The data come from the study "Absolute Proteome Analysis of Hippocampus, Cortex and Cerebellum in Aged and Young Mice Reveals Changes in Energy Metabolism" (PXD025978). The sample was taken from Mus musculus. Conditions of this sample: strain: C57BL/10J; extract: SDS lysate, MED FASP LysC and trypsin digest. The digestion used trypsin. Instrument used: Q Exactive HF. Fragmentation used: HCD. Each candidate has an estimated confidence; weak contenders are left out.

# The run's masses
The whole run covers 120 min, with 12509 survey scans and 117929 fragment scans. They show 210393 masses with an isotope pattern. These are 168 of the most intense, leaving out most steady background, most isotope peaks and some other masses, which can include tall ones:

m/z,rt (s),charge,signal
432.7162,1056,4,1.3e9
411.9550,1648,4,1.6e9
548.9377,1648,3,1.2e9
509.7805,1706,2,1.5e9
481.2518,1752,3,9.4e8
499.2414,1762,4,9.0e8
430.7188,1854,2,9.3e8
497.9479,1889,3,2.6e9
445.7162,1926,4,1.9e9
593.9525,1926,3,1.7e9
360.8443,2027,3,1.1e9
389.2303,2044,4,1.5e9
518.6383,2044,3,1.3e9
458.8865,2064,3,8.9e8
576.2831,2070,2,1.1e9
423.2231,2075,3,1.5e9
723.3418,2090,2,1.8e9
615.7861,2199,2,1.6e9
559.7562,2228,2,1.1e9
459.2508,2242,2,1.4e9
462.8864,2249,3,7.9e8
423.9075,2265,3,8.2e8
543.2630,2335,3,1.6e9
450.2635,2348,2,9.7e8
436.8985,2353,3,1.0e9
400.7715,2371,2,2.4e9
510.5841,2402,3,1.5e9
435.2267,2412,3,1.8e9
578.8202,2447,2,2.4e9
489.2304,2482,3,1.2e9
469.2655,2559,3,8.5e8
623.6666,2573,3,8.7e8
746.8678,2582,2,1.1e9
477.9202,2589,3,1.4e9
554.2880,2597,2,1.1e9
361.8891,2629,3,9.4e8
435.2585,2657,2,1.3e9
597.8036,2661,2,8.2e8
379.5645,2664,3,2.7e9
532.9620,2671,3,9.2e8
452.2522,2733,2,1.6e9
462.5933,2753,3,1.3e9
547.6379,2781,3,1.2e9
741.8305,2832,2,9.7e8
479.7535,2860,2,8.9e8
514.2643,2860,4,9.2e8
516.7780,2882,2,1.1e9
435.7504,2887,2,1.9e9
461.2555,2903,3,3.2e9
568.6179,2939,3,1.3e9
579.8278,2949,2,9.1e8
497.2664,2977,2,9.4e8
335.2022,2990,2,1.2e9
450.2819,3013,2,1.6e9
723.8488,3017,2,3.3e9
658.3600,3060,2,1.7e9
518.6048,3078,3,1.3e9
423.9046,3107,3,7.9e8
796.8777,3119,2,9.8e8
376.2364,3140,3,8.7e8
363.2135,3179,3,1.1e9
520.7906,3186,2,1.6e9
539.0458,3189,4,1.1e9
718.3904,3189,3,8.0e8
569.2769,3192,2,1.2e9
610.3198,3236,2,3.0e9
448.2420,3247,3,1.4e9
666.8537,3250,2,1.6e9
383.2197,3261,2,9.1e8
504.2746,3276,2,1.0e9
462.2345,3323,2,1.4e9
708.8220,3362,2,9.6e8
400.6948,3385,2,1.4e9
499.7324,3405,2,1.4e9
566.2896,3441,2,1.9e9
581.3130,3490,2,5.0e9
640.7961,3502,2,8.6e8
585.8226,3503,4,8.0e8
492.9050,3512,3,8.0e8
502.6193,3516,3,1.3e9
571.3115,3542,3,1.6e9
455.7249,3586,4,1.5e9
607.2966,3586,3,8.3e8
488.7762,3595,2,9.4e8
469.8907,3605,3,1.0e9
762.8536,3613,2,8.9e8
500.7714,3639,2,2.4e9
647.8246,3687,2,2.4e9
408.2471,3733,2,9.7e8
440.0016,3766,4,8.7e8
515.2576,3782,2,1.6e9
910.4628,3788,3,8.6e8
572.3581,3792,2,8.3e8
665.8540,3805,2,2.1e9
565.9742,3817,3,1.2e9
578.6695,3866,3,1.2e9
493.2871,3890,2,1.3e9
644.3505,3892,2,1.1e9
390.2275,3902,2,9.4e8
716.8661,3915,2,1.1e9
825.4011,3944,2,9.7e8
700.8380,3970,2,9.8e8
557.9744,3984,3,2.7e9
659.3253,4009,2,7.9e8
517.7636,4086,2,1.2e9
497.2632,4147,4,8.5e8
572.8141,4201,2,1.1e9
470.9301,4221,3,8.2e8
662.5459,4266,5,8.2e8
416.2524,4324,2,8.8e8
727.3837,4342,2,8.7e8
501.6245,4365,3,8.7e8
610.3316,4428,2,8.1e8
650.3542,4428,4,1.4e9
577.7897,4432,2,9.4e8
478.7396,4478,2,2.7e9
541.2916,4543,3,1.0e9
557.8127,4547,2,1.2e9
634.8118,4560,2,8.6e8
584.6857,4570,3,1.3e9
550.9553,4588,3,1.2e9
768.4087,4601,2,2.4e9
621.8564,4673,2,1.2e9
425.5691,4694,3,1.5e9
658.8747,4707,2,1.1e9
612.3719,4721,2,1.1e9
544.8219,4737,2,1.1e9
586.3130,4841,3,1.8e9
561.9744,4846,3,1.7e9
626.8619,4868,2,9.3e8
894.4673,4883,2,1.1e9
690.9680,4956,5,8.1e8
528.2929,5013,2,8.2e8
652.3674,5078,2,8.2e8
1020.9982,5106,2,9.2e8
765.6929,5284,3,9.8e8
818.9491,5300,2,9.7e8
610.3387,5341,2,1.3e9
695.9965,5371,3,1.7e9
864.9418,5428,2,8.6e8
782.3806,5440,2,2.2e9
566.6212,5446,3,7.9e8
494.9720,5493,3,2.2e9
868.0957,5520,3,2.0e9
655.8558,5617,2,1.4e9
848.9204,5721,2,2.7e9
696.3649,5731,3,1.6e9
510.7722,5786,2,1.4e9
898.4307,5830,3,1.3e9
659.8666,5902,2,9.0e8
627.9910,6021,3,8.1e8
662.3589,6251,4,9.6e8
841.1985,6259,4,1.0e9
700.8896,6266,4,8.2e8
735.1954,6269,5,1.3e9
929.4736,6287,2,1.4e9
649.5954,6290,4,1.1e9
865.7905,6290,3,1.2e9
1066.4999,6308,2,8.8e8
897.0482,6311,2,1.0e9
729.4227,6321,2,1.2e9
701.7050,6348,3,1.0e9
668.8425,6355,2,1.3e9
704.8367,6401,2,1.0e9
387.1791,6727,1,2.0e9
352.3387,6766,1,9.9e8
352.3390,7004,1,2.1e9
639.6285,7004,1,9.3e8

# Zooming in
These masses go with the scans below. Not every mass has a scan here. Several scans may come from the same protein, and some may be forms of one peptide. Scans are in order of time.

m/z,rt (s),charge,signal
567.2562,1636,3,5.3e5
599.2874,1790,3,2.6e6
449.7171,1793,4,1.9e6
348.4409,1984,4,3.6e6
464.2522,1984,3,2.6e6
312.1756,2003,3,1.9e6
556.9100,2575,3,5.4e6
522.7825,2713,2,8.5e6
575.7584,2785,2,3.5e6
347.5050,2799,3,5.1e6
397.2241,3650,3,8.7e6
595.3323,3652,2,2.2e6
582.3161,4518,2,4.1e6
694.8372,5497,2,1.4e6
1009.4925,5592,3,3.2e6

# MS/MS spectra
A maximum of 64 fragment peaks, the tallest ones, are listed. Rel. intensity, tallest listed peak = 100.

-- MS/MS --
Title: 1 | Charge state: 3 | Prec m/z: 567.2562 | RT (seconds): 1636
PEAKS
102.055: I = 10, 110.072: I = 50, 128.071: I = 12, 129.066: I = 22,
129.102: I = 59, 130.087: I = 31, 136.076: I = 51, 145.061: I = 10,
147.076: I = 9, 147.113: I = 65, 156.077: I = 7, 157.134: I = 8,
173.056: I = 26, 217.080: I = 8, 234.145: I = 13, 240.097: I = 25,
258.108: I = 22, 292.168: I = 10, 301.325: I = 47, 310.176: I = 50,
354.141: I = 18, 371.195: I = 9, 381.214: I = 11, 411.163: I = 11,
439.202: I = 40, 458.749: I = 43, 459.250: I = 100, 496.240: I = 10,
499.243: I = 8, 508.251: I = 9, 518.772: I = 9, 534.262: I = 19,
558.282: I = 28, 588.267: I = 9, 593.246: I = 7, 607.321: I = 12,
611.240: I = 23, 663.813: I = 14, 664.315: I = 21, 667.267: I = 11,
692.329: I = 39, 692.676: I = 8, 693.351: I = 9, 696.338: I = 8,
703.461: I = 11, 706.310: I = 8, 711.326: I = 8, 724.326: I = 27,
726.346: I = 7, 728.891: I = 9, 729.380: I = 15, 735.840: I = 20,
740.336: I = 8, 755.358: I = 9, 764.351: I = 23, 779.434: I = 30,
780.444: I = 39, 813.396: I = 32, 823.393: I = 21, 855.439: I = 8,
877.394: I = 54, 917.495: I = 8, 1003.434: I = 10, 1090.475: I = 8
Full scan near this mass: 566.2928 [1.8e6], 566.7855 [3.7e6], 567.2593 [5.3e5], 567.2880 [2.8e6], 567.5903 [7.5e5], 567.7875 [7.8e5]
Assignment: GN(+0.98)GSGGSRENSTVDFSK, probability 90%
From: Sodium bicarbonate cotransporter 3 (Slc4a7, Q8BTY2)
Interpreted peaks:
| m/z | ion |
|---|---|
| 102.06 | imm. E |
| 129.10 | y1-H2O |
| 130.09 | y1-NH3 |
| 145.06 | a2 |
| 147.11 | y1 |
| 173.06 | b2 |
| 234.15 | y2 |
| 381.21 | y3 |
| 496.24 | y4 |
| 663.81 | y12 2+ |
| 664.32 | y12 2+ isotope |
| 692.33 | y13 2+ |
| 735.84 | y14 2+ |
| 755.36 | y15-H2O 2+ |
| 764.35 | y15 2+ |

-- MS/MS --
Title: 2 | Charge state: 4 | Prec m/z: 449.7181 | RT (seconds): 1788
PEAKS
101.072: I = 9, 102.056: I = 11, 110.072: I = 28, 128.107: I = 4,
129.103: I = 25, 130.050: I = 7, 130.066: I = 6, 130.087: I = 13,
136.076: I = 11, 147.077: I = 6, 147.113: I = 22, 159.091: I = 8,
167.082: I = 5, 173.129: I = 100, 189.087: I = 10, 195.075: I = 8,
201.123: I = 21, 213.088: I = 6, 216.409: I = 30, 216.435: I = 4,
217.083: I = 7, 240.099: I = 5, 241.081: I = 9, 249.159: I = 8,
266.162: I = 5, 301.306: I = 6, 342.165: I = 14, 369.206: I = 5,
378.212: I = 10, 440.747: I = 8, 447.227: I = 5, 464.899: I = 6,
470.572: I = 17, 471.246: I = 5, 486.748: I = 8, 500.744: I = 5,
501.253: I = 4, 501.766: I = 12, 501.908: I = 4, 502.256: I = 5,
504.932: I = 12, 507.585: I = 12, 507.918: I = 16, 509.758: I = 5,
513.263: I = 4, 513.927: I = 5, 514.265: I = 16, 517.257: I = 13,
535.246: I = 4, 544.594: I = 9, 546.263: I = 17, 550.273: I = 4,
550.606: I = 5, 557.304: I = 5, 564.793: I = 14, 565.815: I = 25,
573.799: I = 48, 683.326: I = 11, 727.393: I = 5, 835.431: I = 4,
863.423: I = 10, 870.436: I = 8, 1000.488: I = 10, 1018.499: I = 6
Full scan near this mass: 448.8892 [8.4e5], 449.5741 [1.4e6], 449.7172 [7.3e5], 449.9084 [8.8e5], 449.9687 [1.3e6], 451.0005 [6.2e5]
Assignment: EEQARLAWEHGRGEQ, probability 99%
From: Dedicator of cytokinesis protein 3 (Dock3, Q8CIQ7)
Interpreted peaks:
| m/z | ion |
|---|---|
| 101.07 | imm. Q |
| 102.06 | a1 |
| 110.07 | imm. H |
| 130.05 | y1-NH3 |
| 147.08 | y1 |
| 159.09 | imm. W |
| 241.08 | b2-H2O |
| 342.17 | y6 2+ |
| 470.57 | y12 3+ |
| 507.59 | b13 3+ |
| 507.92 | b13 3+ isotope |
| 513.26 | y13 3+ |
| 535.25 | y9 2+ |
| 546.26 | y5 |
| 550.61 | b14 3+ |
| 683.33 | y6 |

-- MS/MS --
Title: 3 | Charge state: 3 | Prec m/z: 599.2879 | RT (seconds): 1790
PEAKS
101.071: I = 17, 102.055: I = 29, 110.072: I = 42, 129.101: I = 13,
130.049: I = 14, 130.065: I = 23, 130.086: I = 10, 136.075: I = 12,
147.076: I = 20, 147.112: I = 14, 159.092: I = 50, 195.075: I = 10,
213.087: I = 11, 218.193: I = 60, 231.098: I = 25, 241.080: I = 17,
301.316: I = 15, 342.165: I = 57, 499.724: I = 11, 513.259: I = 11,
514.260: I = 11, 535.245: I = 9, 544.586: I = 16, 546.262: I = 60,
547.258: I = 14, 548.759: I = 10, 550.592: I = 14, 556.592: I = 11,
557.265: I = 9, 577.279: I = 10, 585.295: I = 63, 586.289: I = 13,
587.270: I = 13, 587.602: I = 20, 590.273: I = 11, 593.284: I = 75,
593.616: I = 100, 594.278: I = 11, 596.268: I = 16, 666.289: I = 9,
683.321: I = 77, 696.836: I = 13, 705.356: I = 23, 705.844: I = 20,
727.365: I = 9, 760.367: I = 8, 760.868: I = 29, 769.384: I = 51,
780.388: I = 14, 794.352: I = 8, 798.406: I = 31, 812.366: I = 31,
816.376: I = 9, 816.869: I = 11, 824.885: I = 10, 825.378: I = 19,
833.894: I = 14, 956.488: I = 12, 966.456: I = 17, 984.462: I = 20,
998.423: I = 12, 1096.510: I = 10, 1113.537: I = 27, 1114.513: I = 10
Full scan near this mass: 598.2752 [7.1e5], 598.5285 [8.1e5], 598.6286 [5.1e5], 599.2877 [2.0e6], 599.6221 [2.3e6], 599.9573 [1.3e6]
Same neutral mass as scan 2, at another charge and at about the same time. The peaks in common include scan 2's y1, y5, y6, y6 2+, y9 2+ and y13 3+.
Assignment: EEQARLAWEHGRGEQ, probability 99%
From: Dedicator of cytokinesis protein 3 (Dock3, Q8CIQ7)
Interpreted peaks:
| m/z | ion |
|---|---|
| 101.07 | imm. Q |
| 102.06 | a1 |
| 110.07 | imm. H |
| 130.05 | y1-NH3 |
| 147.08 | y1 |
| 159.09 | imm. W |
| 231.10 | a2 |
| 241.08 | b2-H2O |
| 342.17 | y6 2+ |
| 499.72 | y8 2+ |
| 513.26 | y13 3+ |
| 535.25 | y9 2+ |
| 546.26 | y5 |
| 548.76 | b9-NH3 2+ |
| 557.27 | b9 2+ |
| 593.28 | parent-H2O 3+ |
| 593.62 | parent-NH3 3+ |
| 596.27 | b5-H2O |
| 666.29 | y6-NH3 |
| 683.32 | y6 |
| 696.84 | y12-NH3 2+ |
| 705.36 | y12 2+ |
| 727.37 | b6 |
| 760.37 | y13-H2O 2+ |
| 760.87 | b13 2+ |
| 769.38 | y13 2+ |
| 780.39 | b7-H2O |
| 794.35 | y7-H2O |
| 798.41 | b7 |
| 812.37 | y7 |
| 816.38 | b14-H2O 2+ |
| 816.87 | b14-NH3 2+ |
| 824.89 | y14-H2O 2+ |
| 825.38 | b14 2+ |
| 833.89 | y14 2+ |
| 1096.51 | b9-NH3 |
| 1113.54 | b9 |

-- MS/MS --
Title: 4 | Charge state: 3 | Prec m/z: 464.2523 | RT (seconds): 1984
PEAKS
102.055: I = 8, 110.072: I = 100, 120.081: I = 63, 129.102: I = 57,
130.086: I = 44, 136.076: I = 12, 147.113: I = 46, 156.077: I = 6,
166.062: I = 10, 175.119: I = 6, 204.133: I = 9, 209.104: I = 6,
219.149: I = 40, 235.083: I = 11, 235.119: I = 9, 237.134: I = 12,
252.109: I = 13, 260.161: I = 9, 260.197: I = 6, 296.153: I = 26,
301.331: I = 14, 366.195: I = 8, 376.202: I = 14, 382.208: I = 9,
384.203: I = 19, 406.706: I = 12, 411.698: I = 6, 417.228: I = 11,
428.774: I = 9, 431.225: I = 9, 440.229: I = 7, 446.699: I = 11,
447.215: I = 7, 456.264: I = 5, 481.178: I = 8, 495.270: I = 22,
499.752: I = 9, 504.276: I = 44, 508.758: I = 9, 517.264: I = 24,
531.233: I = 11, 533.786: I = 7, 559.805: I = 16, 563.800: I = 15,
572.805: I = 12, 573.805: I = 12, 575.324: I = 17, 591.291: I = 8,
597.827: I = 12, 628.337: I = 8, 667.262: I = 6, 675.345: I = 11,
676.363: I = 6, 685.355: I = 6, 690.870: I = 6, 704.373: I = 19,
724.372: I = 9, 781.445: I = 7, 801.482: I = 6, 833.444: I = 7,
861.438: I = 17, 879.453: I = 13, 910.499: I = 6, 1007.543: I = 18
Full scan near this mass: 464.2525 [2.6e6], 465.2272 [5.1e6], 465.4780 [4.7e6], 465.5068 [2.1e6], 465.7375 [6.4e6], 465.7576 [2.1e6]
Assignment: FVHPEMRPLHK, probability 98%
From: Dedicator of cytokinesis protein 3 (Dock3, Q8CIQ7)
Interpreted peaks:
| m/z | ion |
|---|---|
| 102.06 | imm. E |
| 110.07 | imm. H |
| 120.08 | imm. F |
| 129.10 | y1-H2O |
| 130.09 | y1-NH3 |
| 147.11 | y1 |
| 219.15 | a2 |
| 235.12 | internal-HP |
| 237.13 | internal-VH |
| 366.20 | b3-H2O |
| 382.21 | y9 3+ |
| 384.20 | b3 |
| 495.27 | y8-H2O 2+ |
| 504.28 | y8 2+ |
| 563.80 | y9-H2O 2+ |
| 572.81 | y9 2+ |
| 781.45 | y6 |
| 910.50 | y7 |
| 1007.54 | y8 |

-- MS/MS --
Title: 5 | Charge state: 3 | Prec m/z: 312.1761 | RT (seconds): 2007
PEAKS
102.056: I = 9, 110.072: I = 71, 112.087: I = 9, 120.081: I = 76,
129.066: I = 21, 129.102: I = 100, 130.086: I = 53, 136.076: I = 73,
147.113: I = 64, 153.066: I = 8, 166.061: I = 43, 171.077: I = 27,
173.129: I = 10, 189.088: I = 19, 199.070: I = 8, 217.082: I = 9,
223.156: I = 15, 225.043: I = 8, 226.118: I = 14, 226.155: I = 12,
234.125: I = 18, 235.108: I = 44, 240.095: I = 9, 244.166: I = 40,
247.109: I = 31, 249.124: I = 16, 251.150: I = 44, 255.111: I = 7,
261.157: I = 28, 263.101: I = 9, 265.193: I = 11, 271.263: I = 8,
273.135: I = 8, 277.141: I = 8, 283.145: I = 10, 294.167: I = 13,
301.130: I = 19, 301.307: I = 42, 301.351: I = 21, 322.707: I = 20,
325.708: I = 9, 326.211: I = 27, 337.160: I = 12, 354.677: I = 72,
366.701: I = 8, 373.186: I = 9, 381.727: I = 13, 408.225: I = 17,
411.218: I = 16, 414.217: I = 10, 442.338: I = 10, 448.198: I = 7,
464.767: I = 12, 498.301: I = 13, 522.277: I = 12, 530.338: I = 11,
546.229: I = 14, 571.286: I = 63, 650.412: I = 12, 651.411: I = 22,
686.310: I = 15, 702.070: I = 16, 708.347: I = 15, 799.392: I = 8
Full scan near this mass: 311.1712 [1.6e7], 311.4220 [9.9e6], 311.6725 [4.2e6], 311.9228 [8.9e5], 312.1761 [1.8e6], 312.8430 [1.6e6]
Assignment: IIHYFNK, probability 99%
From: Dedicator of cytokinesis protein 3 (Dock3, Q8CIQ7)
Interpreted peaks:
| m/z | ion |
|---|---|
| 110.07 | imm. H |
| 120.08 | imm. F |
| 129.10 | y1-H2O |
| 130.09 | y1-NH3 |
| 136.08 | imm. Y |
| 147.11 | y1 |
| 261.16 | y2 |
| 354.68 | y5 2+ |
| 408.23 | y3 |
| 411.22 | y6 2+ |
| 414.22 | internal-IHY |
| 448.20 | internal-HYF |
| 571.29 | y4 |
| 708.35 | y5 |

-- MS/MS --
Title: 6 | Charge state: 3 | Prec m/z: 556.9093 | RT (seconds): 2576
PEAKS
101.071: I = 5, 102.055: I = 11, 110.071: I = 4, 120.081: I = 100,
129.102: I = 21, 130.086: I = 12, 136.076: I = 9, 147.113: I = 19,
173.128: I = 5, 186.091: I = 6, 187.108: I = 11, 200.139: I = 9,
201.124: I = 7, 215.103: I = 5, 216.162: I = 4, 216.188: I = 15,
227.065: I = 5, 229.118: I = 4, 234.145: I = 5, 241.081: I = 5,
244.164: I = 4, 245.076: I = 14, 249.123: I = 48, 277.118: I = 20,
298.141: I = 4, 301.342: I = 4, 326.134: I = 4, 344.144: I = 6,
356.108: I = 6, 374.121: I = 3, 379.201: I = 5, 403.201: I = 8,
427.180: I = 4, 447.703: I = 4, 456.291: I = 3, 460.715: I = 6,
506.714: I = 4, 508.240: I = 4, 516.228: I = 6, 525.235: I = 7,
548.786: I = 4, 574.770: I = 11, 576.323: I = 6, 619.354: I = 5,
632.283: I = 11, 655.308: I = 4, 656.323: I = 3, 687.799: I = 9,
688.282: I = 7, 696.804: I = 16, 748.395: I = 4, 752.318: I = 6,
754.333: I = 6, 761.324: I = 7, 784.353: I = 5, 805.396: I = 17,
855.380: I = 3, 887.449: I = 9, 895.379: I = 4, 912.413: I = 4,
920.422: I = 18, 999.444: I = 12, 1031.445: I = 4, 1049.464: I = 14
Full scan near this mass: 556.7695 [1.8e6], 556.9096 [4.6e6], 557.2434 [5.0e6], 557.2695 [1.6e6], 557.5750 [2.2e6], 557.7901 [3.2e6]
Assignment: FEEDVEDGGDRWSK, probability 99%
From: Sodium bicarbonate cotransporter 3 (Slc4a7, Q8BTY2)
Interpreted peaks:
| m/z | ion |
|---|---|
| 102.06 | imm. E |
| 120.08 | imm. F |
| 129.10 | y1-H2O |
| 130.09 | y1-NH3 |
| 147.11 | y1 |
| 187.11 | internal-DV-CO |
| 201.12 | internal-VE-CO |
| 215.10 | internal-DV |
| 227.07 | internal-ED-H2O |
| 229.12 | internal-VE |
| 234.15 | y2 |
| 245.08 | internal-ED |
| 249.12 | a2 |
| 277.12 | b2 |
| 326.13 | internal-EDV-H2O |
| 344.14 | internal-EDV |
| 356.11 | internal-EED-H2O |
| 374.12 | internal-EED |
| 403.20 | y7 2+ |
| 460.72 | y8 2+ |
| 516.23 | y9-H2O 2+ |
| 525.24 | y9 2+ |
| 574.77 | y10 2+ |
| 576.32 | y4 |
| 632.28 | y11 2+ |
| 687.80 | y12-H2O 2+ |
| 696.80 | y12 2+ |
| 752.32 | y13-H2O 2+ |
| 761.32 | y13 2+ |
| 805.40 | y7 |
| 920.42 | y8 |
| 1031.45 | y9-H2O |
| 1049.46 | y9 |

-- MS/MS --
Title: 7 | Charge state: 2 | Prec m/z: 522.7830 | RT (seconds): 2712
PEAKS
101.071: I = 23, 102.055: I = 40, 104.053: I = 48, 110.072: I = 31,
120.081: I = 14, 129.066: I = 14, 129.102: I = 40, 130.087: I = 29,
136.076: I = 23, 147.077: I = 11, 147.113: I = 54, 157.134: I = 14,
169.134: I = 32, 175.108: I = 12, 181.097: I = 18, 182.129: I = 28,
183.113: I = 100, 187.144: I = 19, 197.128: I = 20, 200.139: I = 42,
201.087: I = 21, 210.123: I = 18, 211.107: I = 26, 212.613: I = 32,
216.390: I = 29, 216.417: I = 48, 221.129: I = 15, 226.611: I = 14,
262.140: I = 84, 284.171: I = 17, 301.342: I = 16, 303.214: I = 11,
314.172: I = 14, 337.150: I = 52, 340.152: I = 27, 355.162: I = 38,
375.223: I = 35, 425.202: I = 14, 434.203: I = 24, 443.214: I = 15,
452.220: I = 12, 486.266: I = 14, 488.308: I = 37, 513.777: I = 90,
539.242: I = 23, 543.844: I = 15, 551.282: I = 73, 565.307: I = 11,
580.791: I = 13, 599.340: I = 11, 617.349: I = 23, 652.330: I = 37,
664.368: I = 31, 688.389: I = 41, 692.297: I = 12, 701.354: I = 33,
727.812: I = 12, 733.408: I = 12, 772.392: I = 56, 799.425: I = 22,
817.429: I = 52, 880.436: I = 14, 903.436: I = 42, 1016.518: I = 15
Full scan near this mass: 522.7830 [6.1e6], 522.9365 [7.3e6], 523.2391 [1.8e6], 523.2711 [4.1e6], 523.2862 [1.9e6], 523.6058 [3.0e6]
Assignment: QVEAELIDK, probability 99%
From: Dedicator of cytokinesis protein 3 (Dock3, Q8CIQ7)
Interpreted peaks:
| m/z | ion |
|---|---|
| 101.07 | a1 |
| 102.06 | imm. E |
| 129.10 | y1-H2O |
| 130.09 | y1-NH3 |
| 147.11 | y1 |
| 200.14 | a2 |
| 210.12 | b2-H2O |
| 211.11 | b2-NH3 |
| 262.14 | y2 |
| 314.17 | internal-AEL |
| 340.15 | b3-NH3 |
| 375.22 | y3 |
| 443.21 | internal-EAEL |
| 488.31 | y4 |
| 513.78 | parent-H2O 2+ |
| 539.24 | b5-H2O |
| 599.34 | y5-H2O |
| 617.35 | y5 |
| 652.33 | b6-H2O |
| 688.39 | y6 |
| 799.43 | y7-H2O |
| 817.43 | y7 |
| 880.44 | b8-H2O |

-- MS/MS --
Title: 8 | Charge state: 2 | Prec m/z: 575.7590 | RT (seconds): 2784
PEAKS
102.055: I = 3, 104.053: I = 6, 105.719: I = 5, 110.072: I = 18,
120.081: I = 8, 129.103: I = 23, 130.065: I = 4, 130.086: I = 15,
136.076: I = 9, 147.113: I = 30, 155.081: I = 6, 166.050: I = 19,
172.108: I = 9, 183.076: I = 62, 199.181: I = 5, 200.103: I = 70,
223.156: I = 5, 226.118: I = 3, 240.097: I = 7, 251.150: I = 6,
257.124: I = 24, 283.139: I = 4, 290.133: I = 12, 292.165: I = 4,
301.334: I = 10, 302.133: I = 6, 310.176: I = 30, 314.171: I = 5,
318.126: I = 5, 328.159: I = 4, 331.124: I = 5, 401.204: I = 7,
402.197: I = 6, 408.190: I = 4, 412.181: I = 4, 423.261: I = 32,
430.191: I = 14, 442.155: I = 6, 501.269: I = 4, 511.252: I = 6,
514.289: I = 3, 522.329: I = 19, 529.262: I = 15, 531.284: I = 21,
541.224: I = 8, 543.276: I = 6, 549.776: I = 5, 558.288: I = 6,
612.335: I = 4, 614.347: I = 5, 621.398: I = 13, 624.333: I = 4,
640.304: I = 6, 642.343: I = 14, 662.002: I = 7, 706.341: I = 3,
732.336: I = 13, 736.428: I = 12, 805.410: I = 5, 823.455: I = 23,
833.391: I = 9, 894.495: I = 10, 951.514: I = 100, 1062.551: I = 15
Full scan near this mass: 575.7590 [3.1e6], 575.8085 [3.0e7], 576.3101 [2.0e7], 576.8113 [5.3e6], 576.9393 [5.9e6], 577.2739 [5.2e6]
Assignment: MWTPTEEEK, probability 90%
From: Dedicator of cytokinesis protein 3 (Dock3, Q8CIQ7)
Interpreted peaks:
| m/z | ion |
|---|---|
| 102.06 | imm. E |
| 104.05 | imm. M |
| 129.10 | y1-H2O |
| 130.09 | y1-NH3 |
| 147.11 | y1 |
| 290.13 | a2 |
| 318.13 | b2 |
| 408.19 | y7-H2O 2+ |
| 732.34 | y6 |
| 833.39 | y7 |
Likely interfering peptide: AQGASDVVLYK/2 at m/z 575.81, with b2 200.10, b3 257.12, y2 310.18, b4 328.16, y3 423.26, y4 522.33, y5 621.40, y6 736.43, y7 823.46, y8 894.50, y9 951.51

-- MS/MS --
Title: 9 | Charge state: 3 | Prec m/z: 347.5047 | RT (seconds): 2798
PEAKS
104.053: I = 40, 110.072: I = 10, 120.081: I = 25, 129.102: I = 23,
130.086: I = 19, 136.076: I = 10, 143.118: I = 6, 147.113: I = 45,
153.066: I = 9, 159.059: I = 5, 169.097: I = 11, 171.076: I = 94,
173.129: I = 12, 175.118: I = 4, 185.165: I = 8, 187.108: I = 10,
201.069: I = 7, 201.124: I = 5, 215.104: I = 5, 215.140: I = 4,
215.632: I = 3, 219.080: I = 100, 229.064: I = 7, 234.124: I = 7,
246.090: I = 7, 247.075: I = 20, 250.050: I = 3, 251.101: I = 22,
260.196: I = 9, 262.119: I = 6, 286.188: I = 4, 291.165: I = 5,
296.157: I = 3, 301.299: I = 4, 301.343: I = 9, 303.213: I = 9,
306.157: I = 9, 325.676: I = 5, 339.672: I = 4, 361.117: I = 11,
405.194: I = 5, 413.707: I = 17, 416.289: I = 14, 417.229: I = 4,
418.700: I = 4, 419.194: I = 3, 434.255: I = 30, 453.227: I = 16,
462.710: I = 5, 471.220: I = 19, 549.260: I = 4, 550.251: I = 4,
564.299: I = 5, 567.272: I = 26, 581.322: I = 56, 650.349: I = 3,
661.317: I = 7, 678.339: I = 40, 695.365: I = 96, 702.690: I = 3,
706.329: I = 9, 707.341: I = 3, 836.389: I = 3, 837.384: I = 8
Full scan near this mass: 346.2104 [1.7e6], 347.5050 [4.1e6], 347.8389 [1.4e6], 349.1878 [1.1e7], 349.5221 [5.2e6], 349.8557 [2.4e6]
Assignment: VDMNFMRK, probability 99%
From: Sodium bicarbonate cotransporter 3 (Slc4a7, Q8BTY2)
Interpreted peaks:
| m/z | ion |
|---|---|
| 104.05 | imm. M |
| 120.08 | imm. F |
| 129.10 | y1-H2O |
| 130.09 | y1-NH3 |
| 147.11 | y1 |
| 187.11 | a2 |
| 215.10 | b2 |
| 219.08 | internal-DM-CO |
| 234.12 | internal-NF-CO |
| 246.09 | internal-MN |
| 247.08 | internal-DM |
| 262.12 | internal-NF |
| 286.19 | y2-NH3 |
| 291.17 | y4 2+ |
| 303.21 | y2 |
| 339.67 | y5-NH3 2+ |
| 361.12 | internal-DMN |
| 405.19 | y6-NH3 2+ |
| 413.71 | y6 2+ |
| 417.23 | y3-NH3 |
| 434.26 | y3 |
| 462.71 | y7-NH3 2+ |
| 471.22 | y7 2+ |
| 549.26 | internal-NFMR |
| 564.30 | y4-NH3 |
| 581.32 | y4 |
| 678.34 | y5-NH3 |
| 695.37 | y5 |

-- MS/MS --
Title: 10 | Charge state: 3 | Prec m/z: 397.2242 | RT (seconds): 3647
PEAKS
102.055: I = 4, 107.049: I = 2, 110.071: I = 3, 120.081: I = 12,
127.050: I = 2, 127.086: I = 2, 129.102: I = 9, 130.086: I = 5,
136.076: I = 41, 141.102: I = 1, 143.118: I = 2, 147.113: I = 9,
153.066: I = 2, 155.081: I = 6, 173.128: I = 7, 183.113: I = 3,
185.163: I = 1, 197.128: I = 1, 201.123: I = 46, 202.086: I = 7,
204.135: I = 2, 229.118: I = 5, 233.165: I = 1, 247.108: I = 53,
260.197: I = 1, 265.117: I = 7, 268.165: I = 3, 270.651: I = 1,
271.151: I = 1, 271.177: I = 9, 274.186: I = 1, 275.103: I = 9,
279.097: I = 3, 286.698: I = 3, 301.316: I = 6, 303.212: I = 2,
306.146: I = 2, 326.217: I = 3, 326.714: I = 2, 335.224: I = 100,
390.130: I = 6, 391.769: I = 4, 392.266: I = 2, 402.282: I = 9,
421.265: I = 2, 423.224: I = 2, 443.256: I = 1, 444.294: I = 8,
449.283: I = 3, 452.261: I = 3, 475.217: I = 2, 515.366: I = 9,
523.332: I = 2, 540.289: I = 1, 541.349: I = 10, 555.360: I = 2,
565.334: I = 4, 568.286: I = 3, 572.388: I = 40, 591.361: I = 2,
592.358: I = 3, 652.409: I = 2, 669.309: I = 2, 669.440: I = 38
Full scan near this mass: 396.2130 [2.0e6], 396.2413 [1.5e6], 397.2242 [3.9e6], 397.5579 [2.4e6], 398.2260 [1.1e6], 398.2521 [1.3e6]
Assignment: EYDIPGLVRK, probability 99%
From: Tyrosine-protein phosphatase non-receptor type 5 (Ptpn5, P54830)
Interpreted peaks:
| m/z | ion |
|---|---|
| 102.06 | a1 |
| 127.09 | internal-PG-CO |
| 129.10 | y1-H2O |
| 130.09 | y1-NH3 |
| 136.08 | imm. Y |
| 147.11 | y1 |
| 155.08 | internal-PG |
| 201.12 | internal-DI-CO |
| 229.12 | internal-DI |
| 265.12 | a2 |
| 268.17 | internal-IPG |
| 275.10 | b2-H2O |
| 279.10 | internal-YD |
| 286.70 | y5 2+ |
| 303.21 | y2 |
| 326.71 | y6-NH3 2+ |
| 335.22 | y6 2+ |
| 390.13 | b3-H2O |
| 391.77 | y7 2+ |
| 402.28 | y3 |
| 449.28 | y8 2+ |
| 515.37 | y4 |
| 523.33 | internal-PGLVR |
| 555.36 | y5-NH3 |
| 572.39 | y5 |
| 652.41 | y6-NH3 |
| 669.44 | y6 |

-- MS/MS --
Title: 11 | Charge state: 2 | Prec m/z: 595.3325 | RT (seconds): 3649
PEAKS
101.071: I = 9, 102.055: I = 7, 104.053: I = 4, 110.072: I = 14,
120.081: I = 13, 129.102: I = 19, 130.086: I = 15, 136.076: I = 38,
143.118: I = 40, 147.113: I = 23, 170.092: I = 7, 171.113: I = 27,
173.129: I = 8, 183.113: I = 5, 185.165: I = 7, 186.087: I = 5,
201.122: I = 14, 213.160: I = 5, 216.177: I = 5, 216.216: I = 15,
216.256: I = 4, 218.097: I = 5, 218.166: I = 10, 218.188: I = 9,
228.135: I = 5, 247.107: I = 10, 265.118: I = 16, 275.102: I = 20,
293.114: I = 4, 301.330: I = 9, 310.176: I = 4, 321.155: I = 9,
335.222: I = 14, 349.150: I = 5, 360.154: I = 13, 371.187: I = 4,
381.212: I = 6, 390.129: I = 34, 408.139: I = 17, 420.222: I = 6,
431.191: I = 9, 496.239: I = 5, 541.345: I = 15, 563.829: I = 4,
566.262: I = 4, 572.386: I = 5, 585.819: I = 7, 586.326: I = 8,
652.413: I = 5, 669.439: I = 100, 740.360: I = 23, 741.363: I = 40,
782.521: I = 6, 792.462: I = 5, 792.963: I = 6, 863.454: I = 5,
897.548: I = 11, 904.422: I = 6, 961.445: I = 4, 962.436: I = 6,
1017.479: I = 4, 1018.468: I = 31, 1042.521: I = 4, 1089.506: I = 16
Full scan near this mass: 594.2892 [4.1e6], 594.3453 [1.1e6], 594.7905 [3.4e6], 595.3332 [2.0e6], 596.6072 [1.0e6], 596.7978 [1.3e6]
The same neutral mass as scan 10, at another charge and at about the same time. Shared peaks include scan 10's y1, y5, y6 and y6 2+.
Assignment: EYDIPGLVRK, probability 99%
From: Tyrosine-protein phosphatase non-receptor type 5 (Ptpn5, P54830)
Interpreted peaks:
| m/z | ion |
|---|---|
| 102.06 | a1 |
| 129.10 | y1-H2O |
| 130.09 | y1-NH3 |
| 136.08 | imm. Y |
| 147.11 | y1 |
| 265.12 | a2 |
| 275.10 | b2-H2O |
| 293.11 | b2 |
| 335.22 | y6 2+ |
| 390.13 | b3-H2O |
| 408.14 | b3 |
| 572.39 | y5 |
| 586.33 | parent-H2O 2+ |
| 652.41 | y6-NH3 |
| 669.44 | y6 |
| 782.52 | y7 |
| 897.55 | y8 |
Likely interfering peptide: VAGGYPFDAYK/2 at m/z 594.29, with b2 171.11, b3 228.14, y2 310.18, y3 381.21, y4 496.24, y6 740.36

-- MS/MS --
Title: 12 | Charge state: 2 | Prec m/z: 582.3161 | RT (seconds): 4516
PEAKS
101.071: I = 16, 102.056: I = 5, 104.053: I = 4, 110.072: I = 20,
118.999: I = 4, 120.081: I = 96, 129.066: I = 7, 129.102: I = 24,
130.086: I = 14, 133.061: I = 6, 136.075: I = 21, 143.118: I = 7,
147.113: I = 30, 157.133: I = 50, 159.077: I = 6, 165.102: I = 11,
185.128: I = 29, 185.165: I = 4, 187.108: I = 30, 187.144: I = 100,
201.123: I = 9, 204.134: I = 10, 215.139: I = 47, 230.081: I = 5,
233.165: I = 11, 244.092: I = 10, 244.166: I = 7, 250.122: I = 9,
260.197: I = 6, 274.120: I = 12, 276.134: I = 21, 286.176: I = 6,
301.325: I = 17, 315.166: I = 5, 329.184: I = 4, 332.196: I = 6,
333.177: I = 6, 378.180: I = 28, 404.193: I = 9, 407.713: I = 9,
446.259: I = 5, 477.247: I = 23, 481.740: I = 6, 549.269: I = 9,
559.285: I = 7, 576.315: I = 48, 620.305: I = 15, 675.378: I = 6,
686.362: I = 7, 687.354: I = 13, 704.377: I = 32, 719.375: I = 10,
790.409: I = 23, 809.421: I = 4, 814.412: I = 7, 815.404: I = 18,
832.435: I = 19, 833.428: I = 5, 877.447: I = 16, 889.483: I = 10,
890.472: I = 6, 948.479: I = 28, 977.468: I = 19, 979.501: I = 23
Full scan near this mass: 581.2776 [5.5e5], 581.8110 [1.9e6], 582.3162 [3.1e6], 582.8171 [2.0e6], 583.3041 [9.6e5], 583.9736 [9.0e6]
Assignment: ALFQQVVGACK, probability 99%
From: Dedicator of cytokinesis protein 3 (Dock3, Q8CIQ7)
Interpreted peaks:
| m/z | ion |
|---|---|
| 101.07 | imm. Q |
| 120.08 | imm. F |
| 129.07 | internal-GA |
| 129.10 | y1-H2O |
| 130.09 | y1-NH3 |
| 147.11 | y1 |
| 157.13 | a2 |
| 185.13 | b2 |
| 250.12 | y2 |
| 276.13 | internal-FQ |
| 332.20 | b3 |
| 378.18 | y4 |
| 404.19 | internal-FQQ |
| 477.25 | y5 |
| 481.74 | y9-NH3 2+ |
| 559.29 | y6-NH3 |
| 576.32 | y6 |
| 687.35 | y7-NH3 |
| 704.38 | y7 |
| 815.40 | y8-NH3 |
| 832.44 | y8 |
| 979.50 | y9 |

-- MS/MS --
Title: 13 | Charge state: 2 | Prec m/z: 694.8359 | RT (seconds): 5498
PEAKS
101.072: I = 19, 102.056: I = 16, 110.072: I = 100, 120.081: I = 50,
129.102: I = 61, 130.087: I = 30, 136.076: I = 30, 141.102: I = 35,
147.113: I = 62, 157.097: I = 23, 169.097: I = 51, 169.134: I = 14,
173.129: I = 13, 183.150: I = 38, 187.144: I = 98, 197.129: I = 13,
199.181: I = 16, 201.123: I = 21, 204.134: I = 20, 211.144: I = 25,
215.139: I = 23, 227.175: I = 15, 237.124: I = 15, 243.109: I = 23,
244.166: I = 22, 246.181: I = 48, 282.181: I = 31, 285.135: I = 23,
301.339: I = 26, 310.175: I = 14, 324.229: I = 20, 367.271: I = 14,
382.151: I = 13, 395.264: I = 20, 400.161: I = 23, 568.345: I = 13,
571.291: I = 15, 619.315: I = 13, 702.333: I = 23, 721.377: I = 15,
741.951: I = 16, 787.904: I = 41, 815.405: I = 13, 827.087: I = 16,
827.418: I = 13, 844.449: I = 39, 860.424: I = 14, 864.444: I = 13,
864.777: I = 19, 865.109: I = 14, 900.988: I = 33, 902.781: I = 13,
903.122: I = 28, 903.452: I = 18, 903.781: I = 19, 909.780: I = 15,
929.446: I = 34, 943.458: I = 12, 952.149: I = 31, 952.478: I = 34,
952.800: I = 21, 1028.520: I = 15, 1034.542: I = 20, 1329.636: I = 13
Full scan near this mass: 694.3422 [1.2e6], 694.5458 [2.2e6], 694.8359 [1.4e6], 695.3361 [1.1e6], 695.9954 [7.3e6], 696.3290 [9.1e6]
Assignment: VGCTVNLMNFYK, probability 99%
From: Dedicator of cytokinesis protein 3 (Dock3, Q8CIQ7)
Interpreted peaks:
| m/z | ion |
|---|---|
| 120.08 | imm. F |
| 129.10 | a2 |
| 130.09 | y1-NH3 |
| 136.08 | imm. Y |
| 147.11 | y1 |
| 157.10 | b2 |
| 310.18 | y2 |
| 571.29 | y4 |
| 702.33 | y5 |
| 815.41 | y6 |
| 929.45 | y7 |
| 1028.52 | y8 |

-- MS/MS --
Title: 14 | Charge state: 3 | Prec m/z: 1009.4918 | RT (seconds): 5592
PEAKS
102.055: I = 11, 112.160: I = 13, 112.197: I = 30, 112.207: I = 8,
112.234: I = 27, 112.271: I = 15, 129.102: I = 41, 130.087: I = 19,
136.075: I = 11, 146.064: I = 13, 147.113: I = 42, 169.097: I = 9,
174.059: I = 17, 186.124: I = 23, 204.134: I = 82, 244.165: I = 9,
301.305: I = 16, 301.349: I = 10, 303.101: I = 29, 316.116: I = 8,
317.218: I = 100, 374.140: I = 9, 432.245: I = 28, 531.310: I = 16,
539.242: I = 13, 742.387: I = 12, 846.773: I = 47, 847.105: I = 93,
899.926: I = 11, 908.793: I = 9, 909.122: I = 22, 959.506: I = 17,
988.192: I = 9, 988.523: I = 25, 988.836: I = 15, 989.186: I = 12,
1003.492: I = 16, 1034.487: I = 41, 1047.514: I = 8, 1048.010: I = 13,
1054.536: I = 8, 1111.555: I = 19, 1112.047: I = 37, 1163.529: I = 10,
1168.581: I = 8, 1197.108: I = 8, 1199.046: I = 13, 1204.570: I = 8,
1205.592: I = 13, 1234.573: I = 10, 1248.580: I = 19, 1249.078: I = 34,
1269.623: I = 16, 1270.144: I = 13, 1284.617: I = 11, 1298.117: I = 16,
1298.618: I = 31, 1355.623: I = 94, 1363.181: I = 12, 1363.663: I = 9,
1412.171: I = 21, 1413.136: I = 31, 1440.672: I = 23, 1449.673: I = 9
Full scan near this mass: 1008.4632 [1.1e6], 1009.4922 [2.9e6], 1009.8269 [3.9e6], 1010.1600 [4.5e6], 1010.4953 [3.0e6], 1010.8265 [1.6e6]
Assignment: (+42.01)-MEADGAGEQMRPLLTRGPDEEAVVDLGK, probability 90%
From: Sodium bicarbonate cotransporter 3 (Slc4a7, Q8BTY2)
Interpreted peaks:
| m/z | ion |
|---|---|
| 102.06 | imm. E |
| 129.10 | y1-H2O |
| 130.09 | y1-NH3 |
| 146.06 | a1 |
| 147.11 | y1 |
| 174.06 | b1 |
| 186.12 | y2-H2O |
| 204.13 | y2 |
| 303.10 | b2 |
| 316.12 | internal-EAD |
| 317.22 | y3 |
| 374.14 | b3 |
| 432.25 | y4 |
| 531.31 | y5 |
| 899.93 | b16 2+ |
| 908.79 | y26 3+ |
| 909.12 | y26 3+ isotope |
| 959.51 | y9 |
| 1003.49 | parent-H2O 3+ |
| 1034.49 | b19 2+ |
| 1163.53 | b21 2+ |
| 1197.11 | y22-NH3 2+ |
| 1199.05 | b22 2+ |
| 1248.58 | b23 2+ |
| 1249.08 | b23 2+ isotope |
| 1298.12 | b24 2+ |
| 1298.62 | b24 2+ isotope |
| 1355.62 | b25 2+ |
| 1412.17 | b26 2+ |
| 1440.67 | b27 2+ |

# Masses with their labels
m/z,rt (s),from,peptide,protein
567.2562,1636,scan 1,GN(+0.98)GSGGSRENSTVDFSK,Slc4a7
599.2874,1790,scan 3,EEQARLAWEHGRGEQ,Dock3
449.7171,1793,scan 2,EEQARLAWEHGRGEQ,Dock3
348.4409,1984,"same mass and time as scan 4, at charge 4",FVHPEMRPLHK,Dock3
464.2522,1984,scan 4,FVHPEMRPLHK,Dock3
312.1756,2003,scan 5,IIHYFNK,Dock3
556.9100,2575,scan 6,FEEDVEDGGDRWSK,Slc4a7
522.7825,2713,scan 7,QVEAELIDK,Dock3
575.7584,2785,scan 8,MWTPTEEEK,Dock3
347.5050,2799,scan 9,VDMNFMRK,Slc4a7
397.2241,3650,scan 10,EYDIPGLVRK,Ptpn5
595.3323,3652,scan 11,EYDIPGLVRK,Ptpn5
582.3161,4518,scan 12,ALFQQVVGACK,Dock3
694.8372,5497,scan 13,VGCTVNLMNFYK,Dock3
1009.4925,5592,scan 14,(+42.01)-MEADGAGEQMRPLLTRGPDEEAVVDLGK,Slc4a7

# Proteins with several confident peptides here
- Scans 1, 6, 9 and 14: 4 peptides of Sodium bicarbonate cotransporter 3 (Slc4a7, Q8BTY2). These scans cover residues 1-28, 143-156 and 265-289 of its 1034 residues.
- Scans 2, 3, 4, 5, 7, 8, 12 and 13: 7 peptides of Dedicator of cytokinesis protein 3 (Dock3, Q8CIQ7). These scans cover residues 1-9, 1131-1139, 1214-1225, 1294-1300, 1600-1610, 1808-1818 and 2013-2027 of its 2027 residues.